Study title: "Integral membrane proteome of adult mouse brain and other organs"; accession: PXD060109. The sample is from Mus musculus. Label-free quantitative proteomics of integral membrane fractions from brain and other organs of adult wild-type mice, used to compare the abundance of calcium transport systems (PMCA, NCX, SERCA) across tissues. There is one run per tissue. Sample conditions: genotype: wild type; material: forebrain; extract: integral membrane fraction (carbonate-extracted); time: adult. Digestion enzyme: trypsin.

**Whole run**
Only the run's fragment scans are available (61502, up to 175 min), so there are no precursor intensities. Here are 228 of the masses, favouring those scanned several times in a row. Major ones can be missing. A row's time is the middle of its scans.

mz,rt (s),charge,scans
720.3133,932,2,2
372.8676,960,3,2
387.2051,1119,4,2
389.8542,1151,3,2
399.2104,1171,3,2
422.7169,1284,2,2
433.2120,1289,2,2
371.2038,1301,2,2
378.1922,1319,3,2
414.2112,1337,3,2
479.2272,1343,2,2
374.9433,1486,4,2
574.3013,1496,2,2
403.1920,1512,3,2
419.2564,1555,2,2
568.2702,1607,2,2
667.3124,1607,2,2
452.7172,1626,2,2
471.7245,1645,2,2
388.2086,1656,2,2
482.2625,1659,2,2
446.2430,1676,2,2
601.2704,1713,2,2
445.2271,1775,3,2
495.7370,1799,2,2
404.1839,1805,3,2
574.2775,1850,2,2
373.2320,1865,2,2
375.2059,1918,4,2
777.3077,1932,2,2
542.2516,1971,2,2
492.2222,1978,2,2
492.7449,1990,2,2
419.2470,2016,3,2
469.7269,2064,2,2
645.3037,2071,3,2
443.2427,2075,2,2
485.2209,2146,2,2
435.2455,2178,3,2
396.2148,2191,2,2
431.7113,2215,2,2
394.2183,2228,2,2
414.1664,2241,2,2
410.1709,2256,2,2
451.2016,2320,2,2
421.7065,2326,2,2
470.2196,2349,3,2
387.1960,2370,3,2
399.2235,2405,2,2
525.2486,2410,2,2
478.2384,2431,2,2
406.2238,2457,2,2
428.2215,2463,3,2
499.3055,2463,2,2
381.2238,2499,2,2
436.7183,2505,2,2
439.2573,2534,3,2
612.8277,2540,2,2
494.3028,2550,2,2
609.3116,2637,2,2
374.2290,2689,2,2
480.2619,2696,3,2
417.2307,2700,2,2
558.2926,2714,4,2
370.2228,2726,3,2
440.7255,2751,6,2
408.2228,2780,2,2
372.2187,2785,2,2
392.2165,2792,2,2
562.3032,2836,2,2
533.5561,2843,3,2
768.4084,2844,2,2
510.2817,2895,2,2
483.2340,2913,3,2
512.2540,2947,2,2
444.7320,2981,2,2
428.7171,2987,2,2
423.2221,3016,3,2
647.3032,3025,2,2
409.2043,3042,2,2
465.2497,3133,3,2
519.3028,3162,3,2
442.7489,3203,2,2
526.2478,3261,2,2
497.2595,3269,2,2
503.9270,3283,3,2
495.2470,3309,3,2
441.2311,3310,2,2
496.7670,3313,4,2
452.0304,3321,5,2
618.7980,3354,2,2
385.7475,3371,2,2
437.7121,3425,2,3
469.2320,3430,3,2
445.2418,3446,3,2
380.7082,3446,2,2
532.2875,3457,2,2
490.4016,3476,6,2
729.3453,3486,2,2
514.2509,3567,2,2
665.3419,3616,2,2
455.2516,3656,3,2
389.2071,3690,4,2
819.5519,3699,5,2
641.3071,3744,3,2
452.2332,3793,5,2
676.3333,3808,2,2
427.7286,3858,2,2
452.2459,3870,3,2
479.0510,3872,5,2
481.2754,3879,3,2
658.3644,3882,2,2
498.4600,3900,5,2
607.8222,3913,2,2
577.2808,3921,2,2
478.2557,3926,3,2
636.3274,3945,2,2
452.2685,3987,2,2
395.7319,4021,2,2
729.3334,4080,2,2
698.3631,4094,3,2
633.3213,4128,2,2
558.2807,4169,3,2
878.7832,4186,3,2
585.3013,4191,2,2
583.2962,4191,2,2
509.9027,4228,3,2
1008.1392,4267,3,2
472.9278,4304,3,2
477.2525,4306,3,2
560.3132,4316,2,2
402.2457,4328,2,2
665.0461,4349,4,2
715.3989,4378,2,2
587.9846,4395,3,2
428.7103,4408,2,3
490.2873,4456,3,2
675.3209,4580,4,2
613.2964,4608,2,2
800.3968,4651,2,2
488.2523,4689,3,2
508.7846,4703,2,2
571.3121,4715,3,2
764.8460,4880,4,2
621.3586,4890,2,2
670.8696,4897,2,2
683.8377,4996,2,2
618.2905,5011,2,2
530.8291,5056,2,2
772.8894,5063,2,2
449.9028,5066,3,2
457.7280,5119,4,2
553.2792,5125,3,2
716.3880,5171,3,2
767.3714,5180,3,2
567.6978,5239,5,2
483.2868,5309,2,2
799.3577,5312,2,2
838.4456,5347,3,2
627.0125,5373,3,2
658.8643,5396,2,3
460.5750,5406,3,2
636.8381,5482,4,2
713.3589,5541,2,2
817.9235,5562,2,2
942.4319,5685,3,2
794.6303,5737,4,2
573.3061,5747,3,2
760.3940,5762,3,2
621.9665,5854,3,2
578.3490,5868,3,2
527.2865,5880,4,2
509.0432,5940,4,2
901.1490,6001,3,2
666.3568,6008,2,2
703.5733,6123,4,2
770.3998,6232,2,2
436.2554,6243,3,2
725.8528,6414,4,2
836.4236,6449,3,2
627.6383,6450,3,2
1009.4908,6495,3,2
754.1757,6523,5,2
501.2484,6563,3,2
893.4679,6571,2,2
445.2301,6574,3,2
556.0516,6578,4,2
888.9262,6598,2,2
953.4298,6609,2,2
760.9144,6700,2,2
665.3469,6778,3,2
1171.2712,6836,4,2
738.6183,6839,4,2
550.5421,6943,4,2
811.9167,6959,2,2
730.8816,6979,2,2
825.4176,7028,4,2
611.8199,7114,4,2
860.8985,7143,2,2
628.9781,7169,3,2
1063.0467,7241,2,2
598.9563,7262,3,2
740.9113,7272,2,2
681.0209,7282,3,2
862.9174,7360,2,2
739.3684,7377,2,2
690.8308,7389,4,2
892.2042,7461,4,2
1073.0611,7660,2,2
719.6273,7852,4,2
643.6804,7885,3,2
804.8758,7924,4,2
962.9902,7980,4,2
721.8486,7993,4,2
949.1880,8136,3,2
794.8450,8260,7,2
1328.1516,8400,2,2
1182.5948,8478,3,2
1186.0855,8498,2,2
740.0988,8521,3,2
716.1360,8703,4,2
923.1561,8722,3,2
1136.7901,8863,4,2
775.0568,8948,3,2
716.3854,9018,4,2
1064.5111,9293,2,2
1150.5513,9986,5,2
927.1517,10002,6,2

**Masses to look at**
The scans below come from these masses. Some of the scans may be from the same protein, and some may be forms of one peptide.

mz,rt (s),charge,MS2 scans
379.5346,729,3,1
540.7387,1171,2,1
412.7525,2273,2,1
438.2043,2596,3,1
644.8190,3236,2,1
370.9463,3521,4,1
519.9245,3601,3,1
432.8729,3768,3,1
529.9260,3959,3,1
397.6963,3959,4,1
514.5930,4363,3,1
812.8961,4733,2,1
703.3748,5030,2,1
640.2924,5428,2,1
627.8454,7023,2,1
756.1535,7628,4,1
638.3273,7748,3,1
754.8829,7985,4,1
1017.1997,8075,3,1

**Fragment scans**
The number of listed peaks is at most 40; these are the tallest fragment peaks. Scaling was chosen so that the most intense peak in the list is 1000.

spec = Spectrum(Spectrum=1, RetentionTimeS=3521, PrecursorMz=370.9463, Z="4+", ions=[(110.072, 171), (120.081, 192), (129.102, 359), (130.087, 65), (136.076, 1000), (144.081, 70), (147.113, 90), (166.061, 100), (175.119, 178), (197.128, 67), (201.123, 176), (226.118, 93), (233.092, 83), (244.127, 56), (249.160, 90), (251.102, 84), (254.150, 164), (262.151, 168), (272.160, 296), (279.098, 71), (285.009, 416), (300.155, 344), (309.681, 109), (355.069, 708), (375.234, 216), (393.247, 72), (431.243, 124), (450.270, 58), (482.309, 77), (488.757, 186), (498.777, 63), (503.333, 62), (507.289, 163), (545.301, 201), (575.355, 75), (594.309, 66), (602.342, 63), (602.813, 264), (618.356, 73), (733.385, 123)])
Ion assignments:
175.119: y1 +R
262.151: y2 +S
375.234: y3 +I
503.333: y4 +K
618.356: y5 +D
309.681: y5^2+
733.385: y6 +D
431.243: y7^2+ +K
488.757: y8^2+ +D
545.301: y9^2+ +L
602.813: y10^2+ +D
249.160: a2
201.123: internal IS
244.127: internal DK
251.102: internal YD-CO
279.098: internal YD
136.076: immonium Y
Proposed peptide: LYDLDKDDKISR
Confidence: confident, 99%
Runners-up: none

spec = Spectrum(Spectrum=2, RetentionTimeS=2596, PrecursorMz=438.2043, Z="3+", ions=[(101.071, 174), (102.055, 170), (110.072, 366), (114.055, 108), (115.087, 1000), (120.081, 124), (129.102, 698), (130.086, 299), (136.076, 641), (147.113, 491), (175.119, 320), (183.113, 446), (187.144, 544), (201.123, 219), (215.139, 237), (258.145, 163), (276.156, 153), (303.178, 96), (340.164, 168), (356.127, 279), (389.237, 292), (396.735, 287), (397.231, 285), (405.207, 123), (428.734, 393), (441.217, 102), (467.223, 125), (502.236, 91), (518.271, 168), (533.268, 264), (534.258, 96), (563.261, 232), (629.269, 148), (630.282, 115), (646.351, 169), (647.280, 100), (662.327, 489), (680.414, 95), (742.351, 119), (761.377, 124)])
Ion assignments:
147.113: y1 +K
518.271: y4 +SFH
129.102: y1-H2O
130.086: y1-NH3
467.223: b4-H2O
630.282: b5-H2O
101.071: a1
102.055: immonium E
110.072: immonium H
120.081: immonium F
136.076: immonium Y
Proposed peptide: QVEQYM[Oxidation]SFHK
Confidence: tentative, 60%
Runners-up: anything else [tentative, 40%]

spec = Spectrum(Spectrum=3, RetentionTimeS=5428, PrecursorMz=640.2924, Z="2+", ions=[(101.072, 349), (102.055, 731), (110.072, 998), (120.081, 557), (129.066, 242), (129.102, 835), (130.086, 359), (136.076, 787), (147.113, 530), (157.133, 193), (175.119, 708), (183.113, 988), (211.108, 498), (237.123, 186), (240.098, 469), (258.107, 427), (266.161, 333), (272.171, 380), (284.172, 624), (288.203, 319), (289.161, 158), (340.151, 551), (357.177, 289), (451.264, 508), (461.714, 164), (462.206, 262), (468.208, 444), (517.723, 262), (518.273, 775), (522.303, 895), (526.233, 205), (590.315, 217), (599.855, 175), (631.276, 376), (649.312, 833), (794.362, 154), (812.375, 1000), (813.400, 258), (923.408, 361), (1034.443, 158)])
Ion assignments:
147.113: y1 +K
284.172: y2 +H
518.273: y4 +SF
649.312: y5 +M
812.375: y6 +Y
211.108: b2 +[Gln->pyro-Glu]-QV
340.151: b3 +E
468.208: b4 +Q
631.276: b5 +Y
129.102: y1-H2O
130.086: y1-NH3
266.161: y2-H2O
794.362: y6-H2O
923.408: y7-NH3
461.714: y7-H2O^2+
462.206: y7-NH3^2+
526.233: y8-H2O^2+
183.113: a2
240.098: internal EQ-H2O
258.107: internal EQ
357.177: internal VEQ
101.072: immonium Q
102.055: immonium E
110.072: immonium H
120.081: immonium F
136.076: immonium Y
Proposed peptide: [Gln->pyro-Glu]-QVEQYMSFHK
Confidence: confident, 99%
Runners-up: none

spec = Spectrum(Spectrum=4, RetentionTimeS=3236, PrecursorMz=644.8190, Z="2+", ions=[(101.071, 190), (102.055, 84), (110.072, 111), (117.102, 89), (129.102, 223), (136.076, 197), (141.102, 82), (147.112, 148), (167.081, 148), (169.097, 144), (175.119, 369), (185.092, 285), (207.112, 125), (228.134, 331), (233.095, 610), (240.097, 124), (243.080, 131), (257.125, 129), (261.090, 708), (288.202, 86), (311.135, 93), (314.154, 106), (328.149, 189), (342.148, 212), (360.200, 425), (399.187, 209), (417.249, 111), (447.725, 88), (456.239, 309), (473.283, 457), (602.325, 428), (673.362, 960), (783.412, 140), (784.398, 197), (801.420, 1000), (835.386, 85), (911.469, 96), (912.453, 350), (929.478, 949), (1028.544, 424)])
Ion assignments:
175.119: y1 +R
360.200: y3 +GQ
473.283: y4 +L
602.325: y5 +E
673.362: y6 +A
801.420: y7 +Q
929.478: y8 +Q
1028.544: y9 +V
261.090: b2 +EM
783.412: y7-H2O
784.398: y7-NH3
911.469: y8-H2O
912.453: y8-NH3
456.239: y8-H2O^2+
243.080: b2-H2O
342.148: b3-H2O
102.055: a1
233.095: a2
228.134: internal VQ
257.125: internal QQ
101.071: immonium Q
Proposed peptide: EMVQQAELGQR
Confidence: confident, 99%
Runners-up: none

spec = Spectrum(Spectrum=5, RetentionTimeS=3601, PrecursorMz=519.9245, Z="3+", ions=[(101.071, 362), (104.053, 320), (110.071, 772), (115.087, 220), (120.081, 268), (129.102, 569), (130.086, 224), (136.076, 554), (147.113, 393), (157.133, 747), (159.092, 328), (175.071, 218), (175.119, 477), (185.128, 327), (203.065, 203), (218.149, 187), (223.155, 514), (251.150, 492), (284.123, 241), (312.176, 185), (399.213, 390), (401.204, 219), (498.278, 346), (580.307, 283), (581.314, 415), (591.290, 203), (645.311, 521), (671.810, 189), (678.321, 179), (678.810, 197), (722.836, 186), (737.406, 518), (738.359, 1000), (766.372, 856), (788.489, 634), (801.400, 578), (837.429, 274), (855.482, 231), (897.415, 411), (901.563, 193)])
Ion assignments:
175.119: y1 +R
312.176: y2 +H
399.213: y3 +S
498.278: y4 +V
645.311: y5 +M[Oxidation]
801.400: y7 +GV
401.204: y7^2+
722.836: y13^2+
185.128: b2 +LA
581.314: y5-CH4SO
737.406: y7-CH4SO
678.321: y12-H2O^2+
678.810: y12-NH3^2+
157.133: a2
101.071: immonium Q
104.053: immonium M
110.071: immonium H
159.092: immonium W
Proposed peptide: LAQSNGWGVM[Oxidation]VSHR
Confidence: confident, 99%
Runners-up: none

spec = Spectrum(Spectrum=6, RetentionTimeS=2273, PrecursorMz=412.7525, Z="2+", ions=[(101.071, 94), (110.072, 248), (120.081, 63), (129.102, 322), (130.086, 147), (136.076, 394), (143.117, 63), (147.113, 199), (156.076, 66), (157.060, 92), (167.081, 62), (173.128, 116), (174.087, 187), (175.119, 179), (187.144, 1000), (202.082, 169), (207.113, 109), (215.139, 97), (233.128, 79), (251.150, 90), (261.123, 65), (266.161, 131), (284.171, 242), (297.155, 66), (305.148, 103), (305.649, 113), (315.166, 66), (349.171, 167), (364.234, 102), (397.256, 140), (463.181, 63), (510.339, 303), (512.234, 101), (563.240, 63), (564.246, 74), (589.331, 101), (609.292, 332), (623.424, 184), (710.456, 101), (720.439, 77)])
Ion assignments:
147.113: y1 +K
284.171: y2 +H
397.256: y3 +L
510.339: y4 +L
623.424: y5 +I
710.456: y6 +S
202.082: b2 +NS
315.166: b3 +I
129.102: y1-H2O
130.086: y1-NH3
266.161: y2-H2O
297.155: b3-H2O
174.087: a2
364.234: internal LLH
110.072: immonium H
Proposed peptide: NSILLHK
Confidence: confident, 99%
Runners-up: none

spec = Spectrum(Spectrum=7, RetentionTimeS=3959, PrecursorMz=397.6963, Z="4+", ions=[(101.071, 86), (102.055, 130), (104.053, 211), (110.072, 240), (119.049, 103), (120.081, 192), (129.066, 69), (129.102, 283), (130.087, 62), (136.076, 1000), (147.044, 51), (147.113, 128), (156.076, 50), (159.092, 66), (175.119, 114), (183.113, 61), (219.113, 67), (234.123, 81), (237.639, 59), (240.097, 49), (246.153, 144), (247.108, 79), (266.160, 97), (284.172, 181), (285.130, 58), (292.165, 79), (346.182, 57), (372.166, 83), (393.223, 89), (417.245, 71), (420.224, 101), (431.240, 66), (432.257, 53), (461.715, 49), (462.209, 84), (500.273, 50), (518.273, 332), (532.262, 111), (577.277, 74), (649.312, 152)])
Compared with scan 3, this peptide measures about 308.19 Da heavier. The peaks in common include scan 3's y1, y2, y4 and y5.
Ion assignments:
147.113: y1 +K
284.172: y2 +H
431.240: y3 +F
518.273: y4 +S
649.312: y5 +M
292.165: b2 +YK
420.224: b3 +Q
129.102: y1-H2O
130.087: y1-NH3
266.160: y2-H2O
462.209: y7-NH3^2+
461.715: b7-NH3^2+
372.166: internal SFH
101.071: immonium Q
102.055: immonium E
104.053: immonium M
110.072: immonium H
120.081: immonium F
136.076: immonium Y
Proposed peptide: YKQVEQYMSFHK
Confidence: confident, 99%
Runners-up: none

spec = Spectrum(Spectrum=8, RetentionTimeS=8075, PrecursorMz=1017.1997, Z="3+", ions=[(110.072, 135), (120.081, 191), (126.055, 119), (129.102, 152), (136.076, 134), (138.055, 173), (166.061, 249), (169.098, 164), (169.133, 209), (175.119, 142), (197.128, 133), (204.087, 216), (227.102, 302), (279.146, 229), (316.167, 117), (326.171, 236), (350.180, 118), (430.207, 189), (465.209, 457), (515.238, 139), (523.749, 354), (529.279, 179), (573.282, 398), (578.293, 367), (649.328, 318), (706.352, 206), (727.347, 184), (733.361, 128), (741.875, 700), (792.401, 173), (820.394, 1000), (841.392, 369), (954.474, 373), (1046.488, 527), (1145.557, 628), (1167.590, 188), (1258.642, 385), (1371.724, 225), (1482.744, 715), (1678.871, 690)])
Ion assignments:
727.347: y8
841.392: y9 +N
954.474: y10 +I
1167.590: y12 +NV
1482.744: y15 +PAF
741.875: y15^2+
1678.871: y17 +PV
166.061: b1 +[Formyl]-H
279.146: b2 +I
350.180: b3 +A
465.209: b4 +D
578.293: b5 +L
649.328: b6 +A
706.352: b7 +G
820.394: b8 +N
1046.488: b10 +PE
523.749: b10^2+
1145.557: b11 +V
573.282: b11^2+
1258.642: b12 +I
1371.724: b13 +L
129.102: y1-H2O
733.361: y15-NH3^2+
316.167: b6-H2O^2+
515.238: b10-NH3^2+
792.401: a8
169.098: internal PA
169.133: internal PV-CO
197.128: internal PV
227.102: internal PE
326.171: internal PEV
430.207: internal PAFN
529.279: internal PAFNV
110.072: immonium H
120.081: immonium F
Proposed peptide: [Formyl]-HIADLAGNPEVILPVPAFNVINGGSHAGNK
Confidence: fairly confident, 85%
Runners-up: anything else [doubtful, 15%]

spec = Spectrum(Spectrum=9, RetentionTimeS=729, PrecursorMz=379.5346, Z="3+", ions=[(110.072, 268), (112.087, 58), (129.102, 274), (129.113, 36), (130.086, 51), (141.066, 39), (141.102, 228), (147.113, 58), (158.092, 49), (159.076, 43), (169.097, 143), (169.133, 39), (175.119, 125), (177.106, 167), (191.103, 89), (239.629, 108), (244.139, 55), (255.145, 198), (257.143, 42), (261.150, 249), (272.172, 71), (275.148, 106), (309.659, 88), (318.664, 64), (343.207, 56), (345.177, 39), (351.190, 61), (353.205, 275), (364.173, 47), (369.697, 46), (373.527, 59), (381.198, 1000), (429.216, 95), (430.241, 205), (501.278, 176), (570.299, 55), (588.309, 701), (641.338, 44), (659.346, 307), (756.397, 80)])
Ion assignments:
175.119: y1 +R
272.172: y2 +P
343.207: y3 +A
430.241: y4 +S
501.278: y5 +A
588.309: y6 +S
659.346: y7 +A
756.397: y8 +P
244.139: b2 +RS
381.198: b3 +H
191.103: b3^2+
239.629: b4^2+ +P
275.148: b5^2+ +A
318.664: b6^2+ +S
158.092: y1-NH3
255.145: y2-NH3
570.299: y6-H2O
641.338: y7-H2O
369.697: y8-H2O^2+
364.173: b3-NH3
309.659: b6-H2O^2+
345.177: b7-H2O^2+
129.113: a1
353.205: a3
373.527: p-H2O^3+
141.066: internal AS-H2O
141.102: internal PA-CO
159.076: internal AS
169.097: internal PA
110.072: immonium H
112.087: immonium R-NH3
Proposed peptide: RSHPASASAPR
Confidence: confident, 99%
Runners-up: none

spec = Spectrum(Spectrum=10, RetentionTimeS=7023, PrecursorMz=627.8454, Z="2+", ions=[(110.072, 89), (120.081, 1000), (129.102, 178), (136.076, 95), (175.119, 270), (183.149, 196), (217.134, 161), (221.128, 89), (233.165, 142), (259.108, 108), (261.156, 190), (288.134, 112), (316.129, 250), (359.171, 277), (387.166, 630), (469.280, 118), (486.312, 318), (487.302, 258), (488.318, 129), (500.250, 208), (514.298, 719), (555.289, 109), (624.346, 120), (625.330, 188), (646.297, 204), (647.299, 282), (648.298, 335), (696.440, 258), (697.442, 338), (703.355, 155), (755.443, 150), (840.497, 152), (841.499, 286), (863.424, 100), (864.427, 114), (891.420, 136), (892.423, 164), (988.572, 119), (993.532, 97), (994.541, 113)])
Ion assignments:
261.156: y2 +NK
514.298: y5 +PGV
755.443: y7 +LQ
259.108: b2 +[Gln->pyro-Glu]-QF
316.129: b3 +G
387.166: b4 +A
500.250: b5 +L
994.541: b10
129.102: y1-H2O
625.330: y6-NH3
288.134: a3
359.171: a4
120.081: immonium F
Proposed peptide: [Gln->pyro-Glu]-QFGALLQPGVNK
Confidence: confident, 99%
Runners-up: none

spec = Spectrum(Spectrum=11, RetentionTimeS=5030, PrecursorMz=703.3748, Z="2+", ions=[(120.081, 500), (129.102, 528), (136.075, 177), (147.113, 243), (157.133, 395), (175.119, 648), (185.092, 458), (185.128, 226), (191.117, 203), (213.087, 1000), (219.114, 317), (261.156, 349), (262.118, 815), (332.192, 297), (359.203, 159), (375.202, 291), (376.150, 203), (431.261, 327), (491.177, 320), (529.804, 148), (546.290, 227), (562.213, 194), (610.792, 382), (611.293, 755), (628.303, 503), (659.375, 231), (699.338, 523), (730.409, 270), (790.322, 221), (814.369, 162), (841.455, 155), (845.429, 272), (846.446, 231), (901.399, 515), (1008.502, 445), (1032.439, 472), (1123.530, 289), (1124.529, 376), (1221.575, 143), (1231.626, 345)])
Ion assignments:
175.119: y1 +R
529.804: y9^2+
219.114: b2 +AF
1231.626: b11
841.455: y7-NH3
191.117: a2
120.081: immonium F
Proposed peptide: AFETVAIDRLDR
Confidence: leaning, 65%
Runners-up: AFETVALDRLDR [doubtful, 20%]
I/L variants: identical fragment masses.
Probable co-eluting peptide: LAPDYDALDVANK (2+, m/z 702.85): y1 147.113, b2 185.128, y2 261.156, y3 332.192, y4 431.261, y5 546.290, y6 659.375, y7 730.409, y9 1008.502, y10 1123.530

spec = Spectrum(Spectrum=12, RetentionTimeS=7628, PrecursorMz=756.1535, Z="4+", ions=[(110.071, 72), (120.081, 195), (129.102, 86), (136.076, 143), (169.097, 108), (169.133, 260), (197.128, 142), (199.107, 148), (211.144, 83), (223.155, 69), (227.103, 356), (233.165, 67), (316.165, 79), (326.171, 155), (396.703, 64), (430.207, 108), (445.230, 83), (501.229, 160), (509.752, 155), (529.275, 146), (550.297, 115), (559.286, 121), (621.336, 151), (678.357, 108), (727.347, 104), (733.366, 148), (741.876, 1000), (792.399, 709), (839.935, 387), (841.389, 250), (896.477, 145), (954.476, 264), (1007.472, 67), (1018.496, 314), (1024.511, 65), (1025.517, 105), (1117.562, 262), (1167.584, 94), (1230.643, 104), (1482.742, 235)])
Against scan 8, the neutral mass is about 27.99 Da lighter. Shared peaks include that scan's y8, y9, y10, y12, y15 and y15^2+. Moved by the same mass: that scan's b5 to 550.297, b6 to 621.336, b7 to 678.357, b8 to 792.399, b10 to 1018.496.
Ion assignments:
727.347: y8
841.389: y9 +N
954.476: y10 +I
1167.584: y12 +NV
1482.742: y15 +PAF
741.876: y15^2+
839.935: y17^2+ +PV
896.477: y18^2+ +L
550.297: b5
621.336: b6 +A
678.357: b7 +G
792.399: b8 +N
396.703: b8^2+
445.230: b9^2+ +P
1018.496: b10 +E
509.752: b10^2+
1117.562: b11 +V
559.286: b11^2+
1230.643: b12 +I
129.102: y1-H2O
733.366: y15-NH3^2+
223.155: a2
169.097: internal PA
169.133: internal PV-CO
197.128: internal PV
199.107: internal PE-CO
211.144: internal LP
227.103: internal PE
316.165: internal PAF
326.171: internal PEV
430.207: internal PAFN
529.275: internal PAFNV
110.071: immonium H
120.081: immonium F
Proposed peptide: HIADLAGNPEVILPVPAFNVINGGSHAGNK
Confidence: fairly confident, 90%
Runners-up: none

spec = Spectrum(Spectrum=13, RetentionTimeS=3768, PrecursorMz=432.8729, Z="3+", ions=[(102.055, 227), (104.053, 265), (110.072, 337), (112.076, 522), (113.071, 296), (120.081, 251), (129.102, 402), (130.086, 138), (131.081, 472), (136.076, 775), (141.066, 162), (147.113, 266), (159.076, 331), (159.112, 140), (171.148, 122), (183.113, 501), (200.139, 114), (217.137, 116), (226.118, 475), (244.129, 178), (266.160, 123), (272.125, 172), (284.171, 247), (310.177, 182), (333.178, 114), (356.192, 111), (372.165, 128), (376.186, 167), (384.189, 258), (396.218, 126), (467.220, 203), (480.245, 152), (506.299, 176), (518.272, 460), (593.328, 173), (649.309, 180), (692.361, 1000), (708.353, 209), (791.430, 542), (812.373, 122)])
Compared with scan 3, this peptide measures about 17.03 Da heavier. Shared peaks include that scan's y1, y2, y4, y5 and y6.
Ion assignments:
147.113: y1 +K
284.171: y2 +H
518.272: y4 +SF
649.309: y5 +M
812.373: y6 +Y
129.102: y1-H2O
130.086: y1-NH3
266.160: y2-H2O
467.220: b4-H2O
200.139: a2
372.165: internal SFH
102.055: immonium E
104.053: immonium M
110.072: immonium H
120.081: immonium F
136.076: immonium Y
Proposed peptide: QVEQYMSFHK
Confidence: confident, 99%
Runners-up: none

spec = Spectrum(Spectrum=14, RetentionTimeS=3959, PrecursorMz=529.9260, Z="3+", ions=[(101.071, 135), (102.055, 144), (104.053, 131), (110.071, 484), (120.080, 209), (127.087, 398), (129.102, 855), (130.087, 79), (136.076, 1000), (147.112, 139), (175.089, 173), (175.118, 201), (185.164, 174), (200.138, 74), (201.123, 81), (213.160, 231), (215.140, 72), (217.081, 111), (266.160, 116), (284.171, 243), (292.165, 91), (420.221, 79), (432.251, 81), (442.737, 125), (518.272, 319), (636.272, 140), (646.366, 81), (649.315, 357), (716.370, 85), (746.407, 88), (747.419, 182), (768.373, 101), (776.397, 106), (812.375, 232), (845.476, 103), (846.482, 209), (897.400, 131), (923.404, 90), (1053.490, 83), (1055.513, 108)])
The same neutral mass as scan 7, in a different charge state and at about the same time. Recurring here: scan 7's b2, b3, y1, y2, y4 and y5.
Ion assignments:
147.112: y1 +K
284.171: y2 +H
518.272: y4 +SF
649.315: y5 +M
812.375: y6 +Y
292.165: b2 +YK
420.221: b3 +Q
776.397: b6 +VEQ
129.102: y1-H2O
130.087: y1-NH3
266.160: y2-H2O
923.404: y7-NH3
101.071: immonium Q
102.055: immonium E
104.053: immonium M
110.071: immonium H
120.080: immonium F
136.076: immonium Y
Proposed peptide: YKQVEQYMSFHK
Confidence: confident, 99%
Runners-up: none

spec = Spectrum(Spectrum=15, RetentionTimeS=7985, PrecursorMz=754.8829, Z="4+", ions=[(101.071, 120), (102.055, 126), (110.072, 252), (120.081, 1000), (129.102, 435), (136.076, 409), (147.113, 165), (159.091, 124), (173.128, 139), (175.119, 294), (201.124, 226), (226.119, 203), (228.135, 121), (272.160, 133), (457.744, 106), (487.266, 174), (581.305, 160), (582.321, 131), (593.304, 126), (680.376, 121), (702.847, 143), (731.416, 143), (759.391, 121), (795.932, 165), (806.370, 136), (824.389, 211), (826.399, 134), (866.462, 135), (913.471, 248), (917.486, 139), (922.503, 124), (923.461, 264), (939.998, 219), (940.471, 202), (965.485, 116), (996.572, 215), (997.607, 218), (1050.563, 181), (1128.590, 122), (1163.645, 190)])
Ion assignments:
175.119: y1 +R
581.305: y4 +KYD
680.376: y5 +V
922.503: y7 +EI
1050.563: y8 +Q
1163.645: y9 +I
582.321: y9^2+
731.416: y12^2+ +NAI
795.932: y13^2+ +E
228.135: b2 +VQ
593.304: b5 +HDL
824.389: b8 +SSG
923.461: b9 +V
965.485: y16-NH3^2+
173.128: internal LS-CO
201.124: internal LS
101.071: immonium Q
102.055: immonium E
110.072: immonium H
120.081: immonium F
136.076: immonium Y
Proposed peptide: VQHDLSSGVFNNQENAIIQEIVKYDR
Confidence: fairly confident, 90%
Runners-up: none

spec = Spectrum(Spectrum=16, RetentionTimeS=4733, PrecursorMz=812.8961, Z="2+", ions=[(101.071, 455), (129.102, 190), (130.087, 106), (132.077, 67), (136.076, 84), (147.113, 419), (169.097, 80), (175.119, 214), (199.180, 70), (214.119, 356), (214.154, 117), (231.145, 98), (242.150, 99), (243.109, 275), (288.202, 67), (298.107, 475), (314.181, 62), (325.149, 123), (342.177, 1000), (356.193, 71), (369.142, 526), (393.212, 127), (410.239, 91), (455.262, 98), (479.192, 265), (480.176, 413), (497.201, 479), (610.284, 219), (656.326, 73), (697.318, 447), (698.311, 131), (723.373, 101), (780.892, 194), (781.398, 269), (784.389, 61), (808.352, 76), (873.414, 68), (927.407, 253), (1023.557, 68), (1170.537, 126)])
Ion assignments:
147.113: y1 +K
298.107: y2 +C[Trioxidation]
369.142: y3 +A
497.201: y4 +Q
610.284: y5 +L
697.318: y6 +S
927.407: y8 +TE
1170.537: y11 +GSV
214.119: b2 +VN
342.177: b3 +Q
455.262: b4 +I
129.102: y1-H2O
130.087: y1-NH3
479.192: y4-H2O
480.176: y4-NH3
808.352: y7-H2O
325.149: b3-NH3
314.181: a3
214.154: internal QI-CO
242.150: internal QI
243.109: internal NQ
356.193: internal NQI
101.071: immonium Q
Proposed peptide: VNQIGSVTESLQAC[Trioxidation]K
Confidence: leaning, 80%
Runners-up: VNQIGSVTESIQAC[Trioxidation]K [doubtful, 10%]
I/L variants: identical fragment masses.

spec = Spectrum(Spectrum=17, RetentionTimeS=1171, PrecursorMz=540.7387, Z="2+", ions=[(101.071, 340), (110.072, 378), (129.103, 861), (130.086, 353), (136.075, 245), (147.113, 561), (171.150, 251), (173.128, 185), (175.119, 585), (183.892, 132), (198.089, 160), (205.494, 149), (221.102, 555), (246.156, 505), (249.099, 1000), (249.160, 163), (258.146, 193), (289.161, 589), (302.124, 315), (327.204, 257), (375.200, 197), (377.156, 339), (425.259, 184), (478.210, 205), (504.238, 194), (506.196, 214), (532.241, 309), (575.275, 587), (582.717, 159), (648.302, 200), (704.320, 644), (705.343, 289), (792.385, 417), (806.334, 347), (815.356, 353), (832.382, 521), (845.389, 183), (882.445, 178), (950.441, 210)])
Ion assignments:
175.119: y1 +R
246.156: y2 +A
375.200: y3 +E
504.238: y4 +E
575.275: y5 +A
704.320: y6 +E
832.382: y7 +Q
249.099: b2 +[Gln->pyro-Glu]-QH
377.156: b3 +Q
506.196: b4 +E
815.356: y7-NH3
221.102: a2
101.071: immonium Q
110.072: immonium H
Proposed peptide: [Gln->pyro-Glu]-QHQEAEEAR
Confidence: confident, 99%
Runners-up: none

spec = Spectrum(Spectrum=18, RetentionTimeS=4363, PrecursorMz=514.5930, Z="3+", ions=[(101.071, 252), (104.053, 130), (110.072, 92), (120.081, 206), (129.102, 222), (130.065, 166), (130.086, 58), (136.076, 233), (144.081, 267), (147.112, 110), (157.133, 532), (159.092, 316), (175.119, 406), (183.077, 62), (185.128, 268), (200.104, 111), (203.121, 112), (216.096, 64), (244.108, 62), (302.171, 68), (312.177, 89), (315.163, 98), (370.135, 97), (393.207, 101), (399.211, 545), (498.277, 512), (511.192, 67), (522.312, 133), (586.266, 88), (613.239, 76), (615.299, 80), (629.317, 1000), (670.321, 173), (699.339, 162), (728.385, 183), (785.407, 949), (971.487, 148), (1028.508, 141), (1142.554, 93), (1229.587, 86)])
Relative to scan 5, the neutral mass is about 15.99 Da lighter. Recurring here: scan 5's b2, y1, y2, y3 and y4. Shifted by that mass, divided by the ion's charge: that scan's y5 to 629.317, y7 to 785.407, y7^2+ to 393.207.
Ion assignments:
175.119: y1 +R
312.177: y2 +H
399.211: y3 +S
498.277: y4 +V
629.317: y5 +M
315.163: y5^2+
728.385: y6 +V
785.407: y7 +G
393.207: y7^2+
971.487: y8 +W
1028.508: y9 +G
1142.554: y10 +N
1229.587: y11 +S
615.299: y11^2+
185.128: b2 +LA
670.321: y12-H2O^2+
157.133: a2
200.104: internal AQ
216.096: internal QS
244.108: internal GW
101.071: immonium Q
104.053: immonium M
110.072: immonium H
159.092: immonium W
Proposed peptide: LAQSNGWGVMVSHR
Confidence: confident, 99%
Runners-up: none

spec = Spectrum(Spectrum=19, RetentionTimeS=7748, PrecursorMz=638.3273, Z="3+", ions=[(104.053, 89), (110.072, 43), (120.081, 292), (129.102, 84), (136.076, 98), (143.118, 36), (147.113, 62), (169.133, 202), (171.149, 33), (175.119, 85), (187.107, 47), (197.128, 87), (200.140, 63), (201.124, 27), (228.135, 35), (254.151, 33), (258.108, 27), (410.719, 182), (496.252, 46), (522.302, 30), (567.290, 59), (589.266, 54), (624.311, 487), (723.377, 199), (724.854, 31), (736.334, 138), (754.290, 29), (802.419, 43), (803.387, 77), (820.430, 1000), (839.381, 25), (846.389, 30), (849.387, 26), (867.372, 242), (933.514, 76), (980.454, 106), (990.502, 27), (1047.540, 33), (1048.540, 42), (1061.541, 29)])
Ion assignments:
175.119: y1 +R
496.252: y4 +SSF
567.290: y5 +A
624.311: y6 +G
723.377: y7 +V
820.430: y8 +P
410.719: y8^2+
933.514: y9 +L
589.266: b5
736.334: b6 +F
867.372: b7 +M
980.454: b8 +I
802.419: y8-H2O
839.381: a7
169.133: internal PV-CO
197.128: internal PV
228.135: internal VGA
254.151: internal PVG
258.108: internal QE
104.053: immonium M
120.081: immonium F
Proposed peptide: LAM[Oxidation]QEFMILPVGASSFR
Confidence: confident, 99%
Runners-up: none

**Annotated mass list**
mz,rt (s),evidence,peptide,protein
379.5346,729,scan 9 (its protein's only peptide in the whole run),RSHPASASAPR,Paqr9 (rests on one peptide)
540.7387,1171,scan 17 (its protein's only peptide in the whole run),[Gln->pyro-Glu]-QHQEAEEAR,Cacna1h (rests on one peptide)
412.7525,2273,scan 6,NSILLHK,Hcn2 (or a close relative)
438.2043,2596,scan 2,QVEQYM[Oxidation]SFHK (uncertain),"Hcn2 (or a close relative), if the peptide is right"
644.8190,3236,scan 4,EMVQQAELGQR,Hcn2
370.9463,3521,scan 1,LYDLDKDDKISR,Chp1
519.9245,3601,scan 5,LAQSNGWGVM[Oxidation]VSHR,Eno1 (or a close relative)
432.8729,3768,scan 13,QVEQYMSFHK,Hcn2 (or a close relative)
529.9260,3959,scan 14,YKQVEQYMSFHK,Hcn2 (or a close relative)
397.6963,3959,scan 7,YKQVEQYMSFHK,Hcn2 (or a close relative)
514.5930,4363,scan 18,LAQSNGWGVMVSHR,Eno1 (or a close relative)
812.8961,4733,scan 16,VNQIGSVTESLQAC[Trioxidation]K (I or L uncertain),Eno1 (or a close relative)
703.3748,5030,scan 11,AFETVAIDRLDR (I or L uncertain),Hcn2 (or a close relative)
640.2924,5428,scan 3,[Gln->pyro-Glu]-QVEQYMSFHK,Hcn2 (or a close relative)
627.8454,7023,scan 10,[Gln->pyro-Glu]-QFGALLQPGVNK,Hcn2
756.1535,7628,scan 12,HIADLAGNPEVILPVPAFNVINGGSHAGNK,Eno1
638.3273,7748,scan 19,LAM[Oxidation]QEFMILPVGASSFR,Eno1
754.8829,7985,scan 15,VQHDLSSGVFNNQENAIIQEIVKYDR,Hcn2
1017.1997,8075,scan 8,[Formyl]-HIADLAGNPEVILPVPAFNVINGGSHAGNK,Eno1

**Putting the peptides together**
- Scans 3, 4, 6, 7, 10, 11, 13, 14 and 15: 7 peptides of Potassium/sodium hyperpolarization-activated cyclic nucleotide-gated channel 2 (Hcn2, O88703). These scans cover residues 139-150, 453-464, 624-635 and 640-683 of its 863 residues. 4 of the peptides could also come from a close relative. Scan 2 may belong here too.
- Scans 5, 8, 12, 16, 18 and 19: 4 peptides of Alpha-enolase (Eno1, P17182). These scans cover residues 133-179 and 344-372 of its 434 residues. 2 of the peptides could also come from a close relative.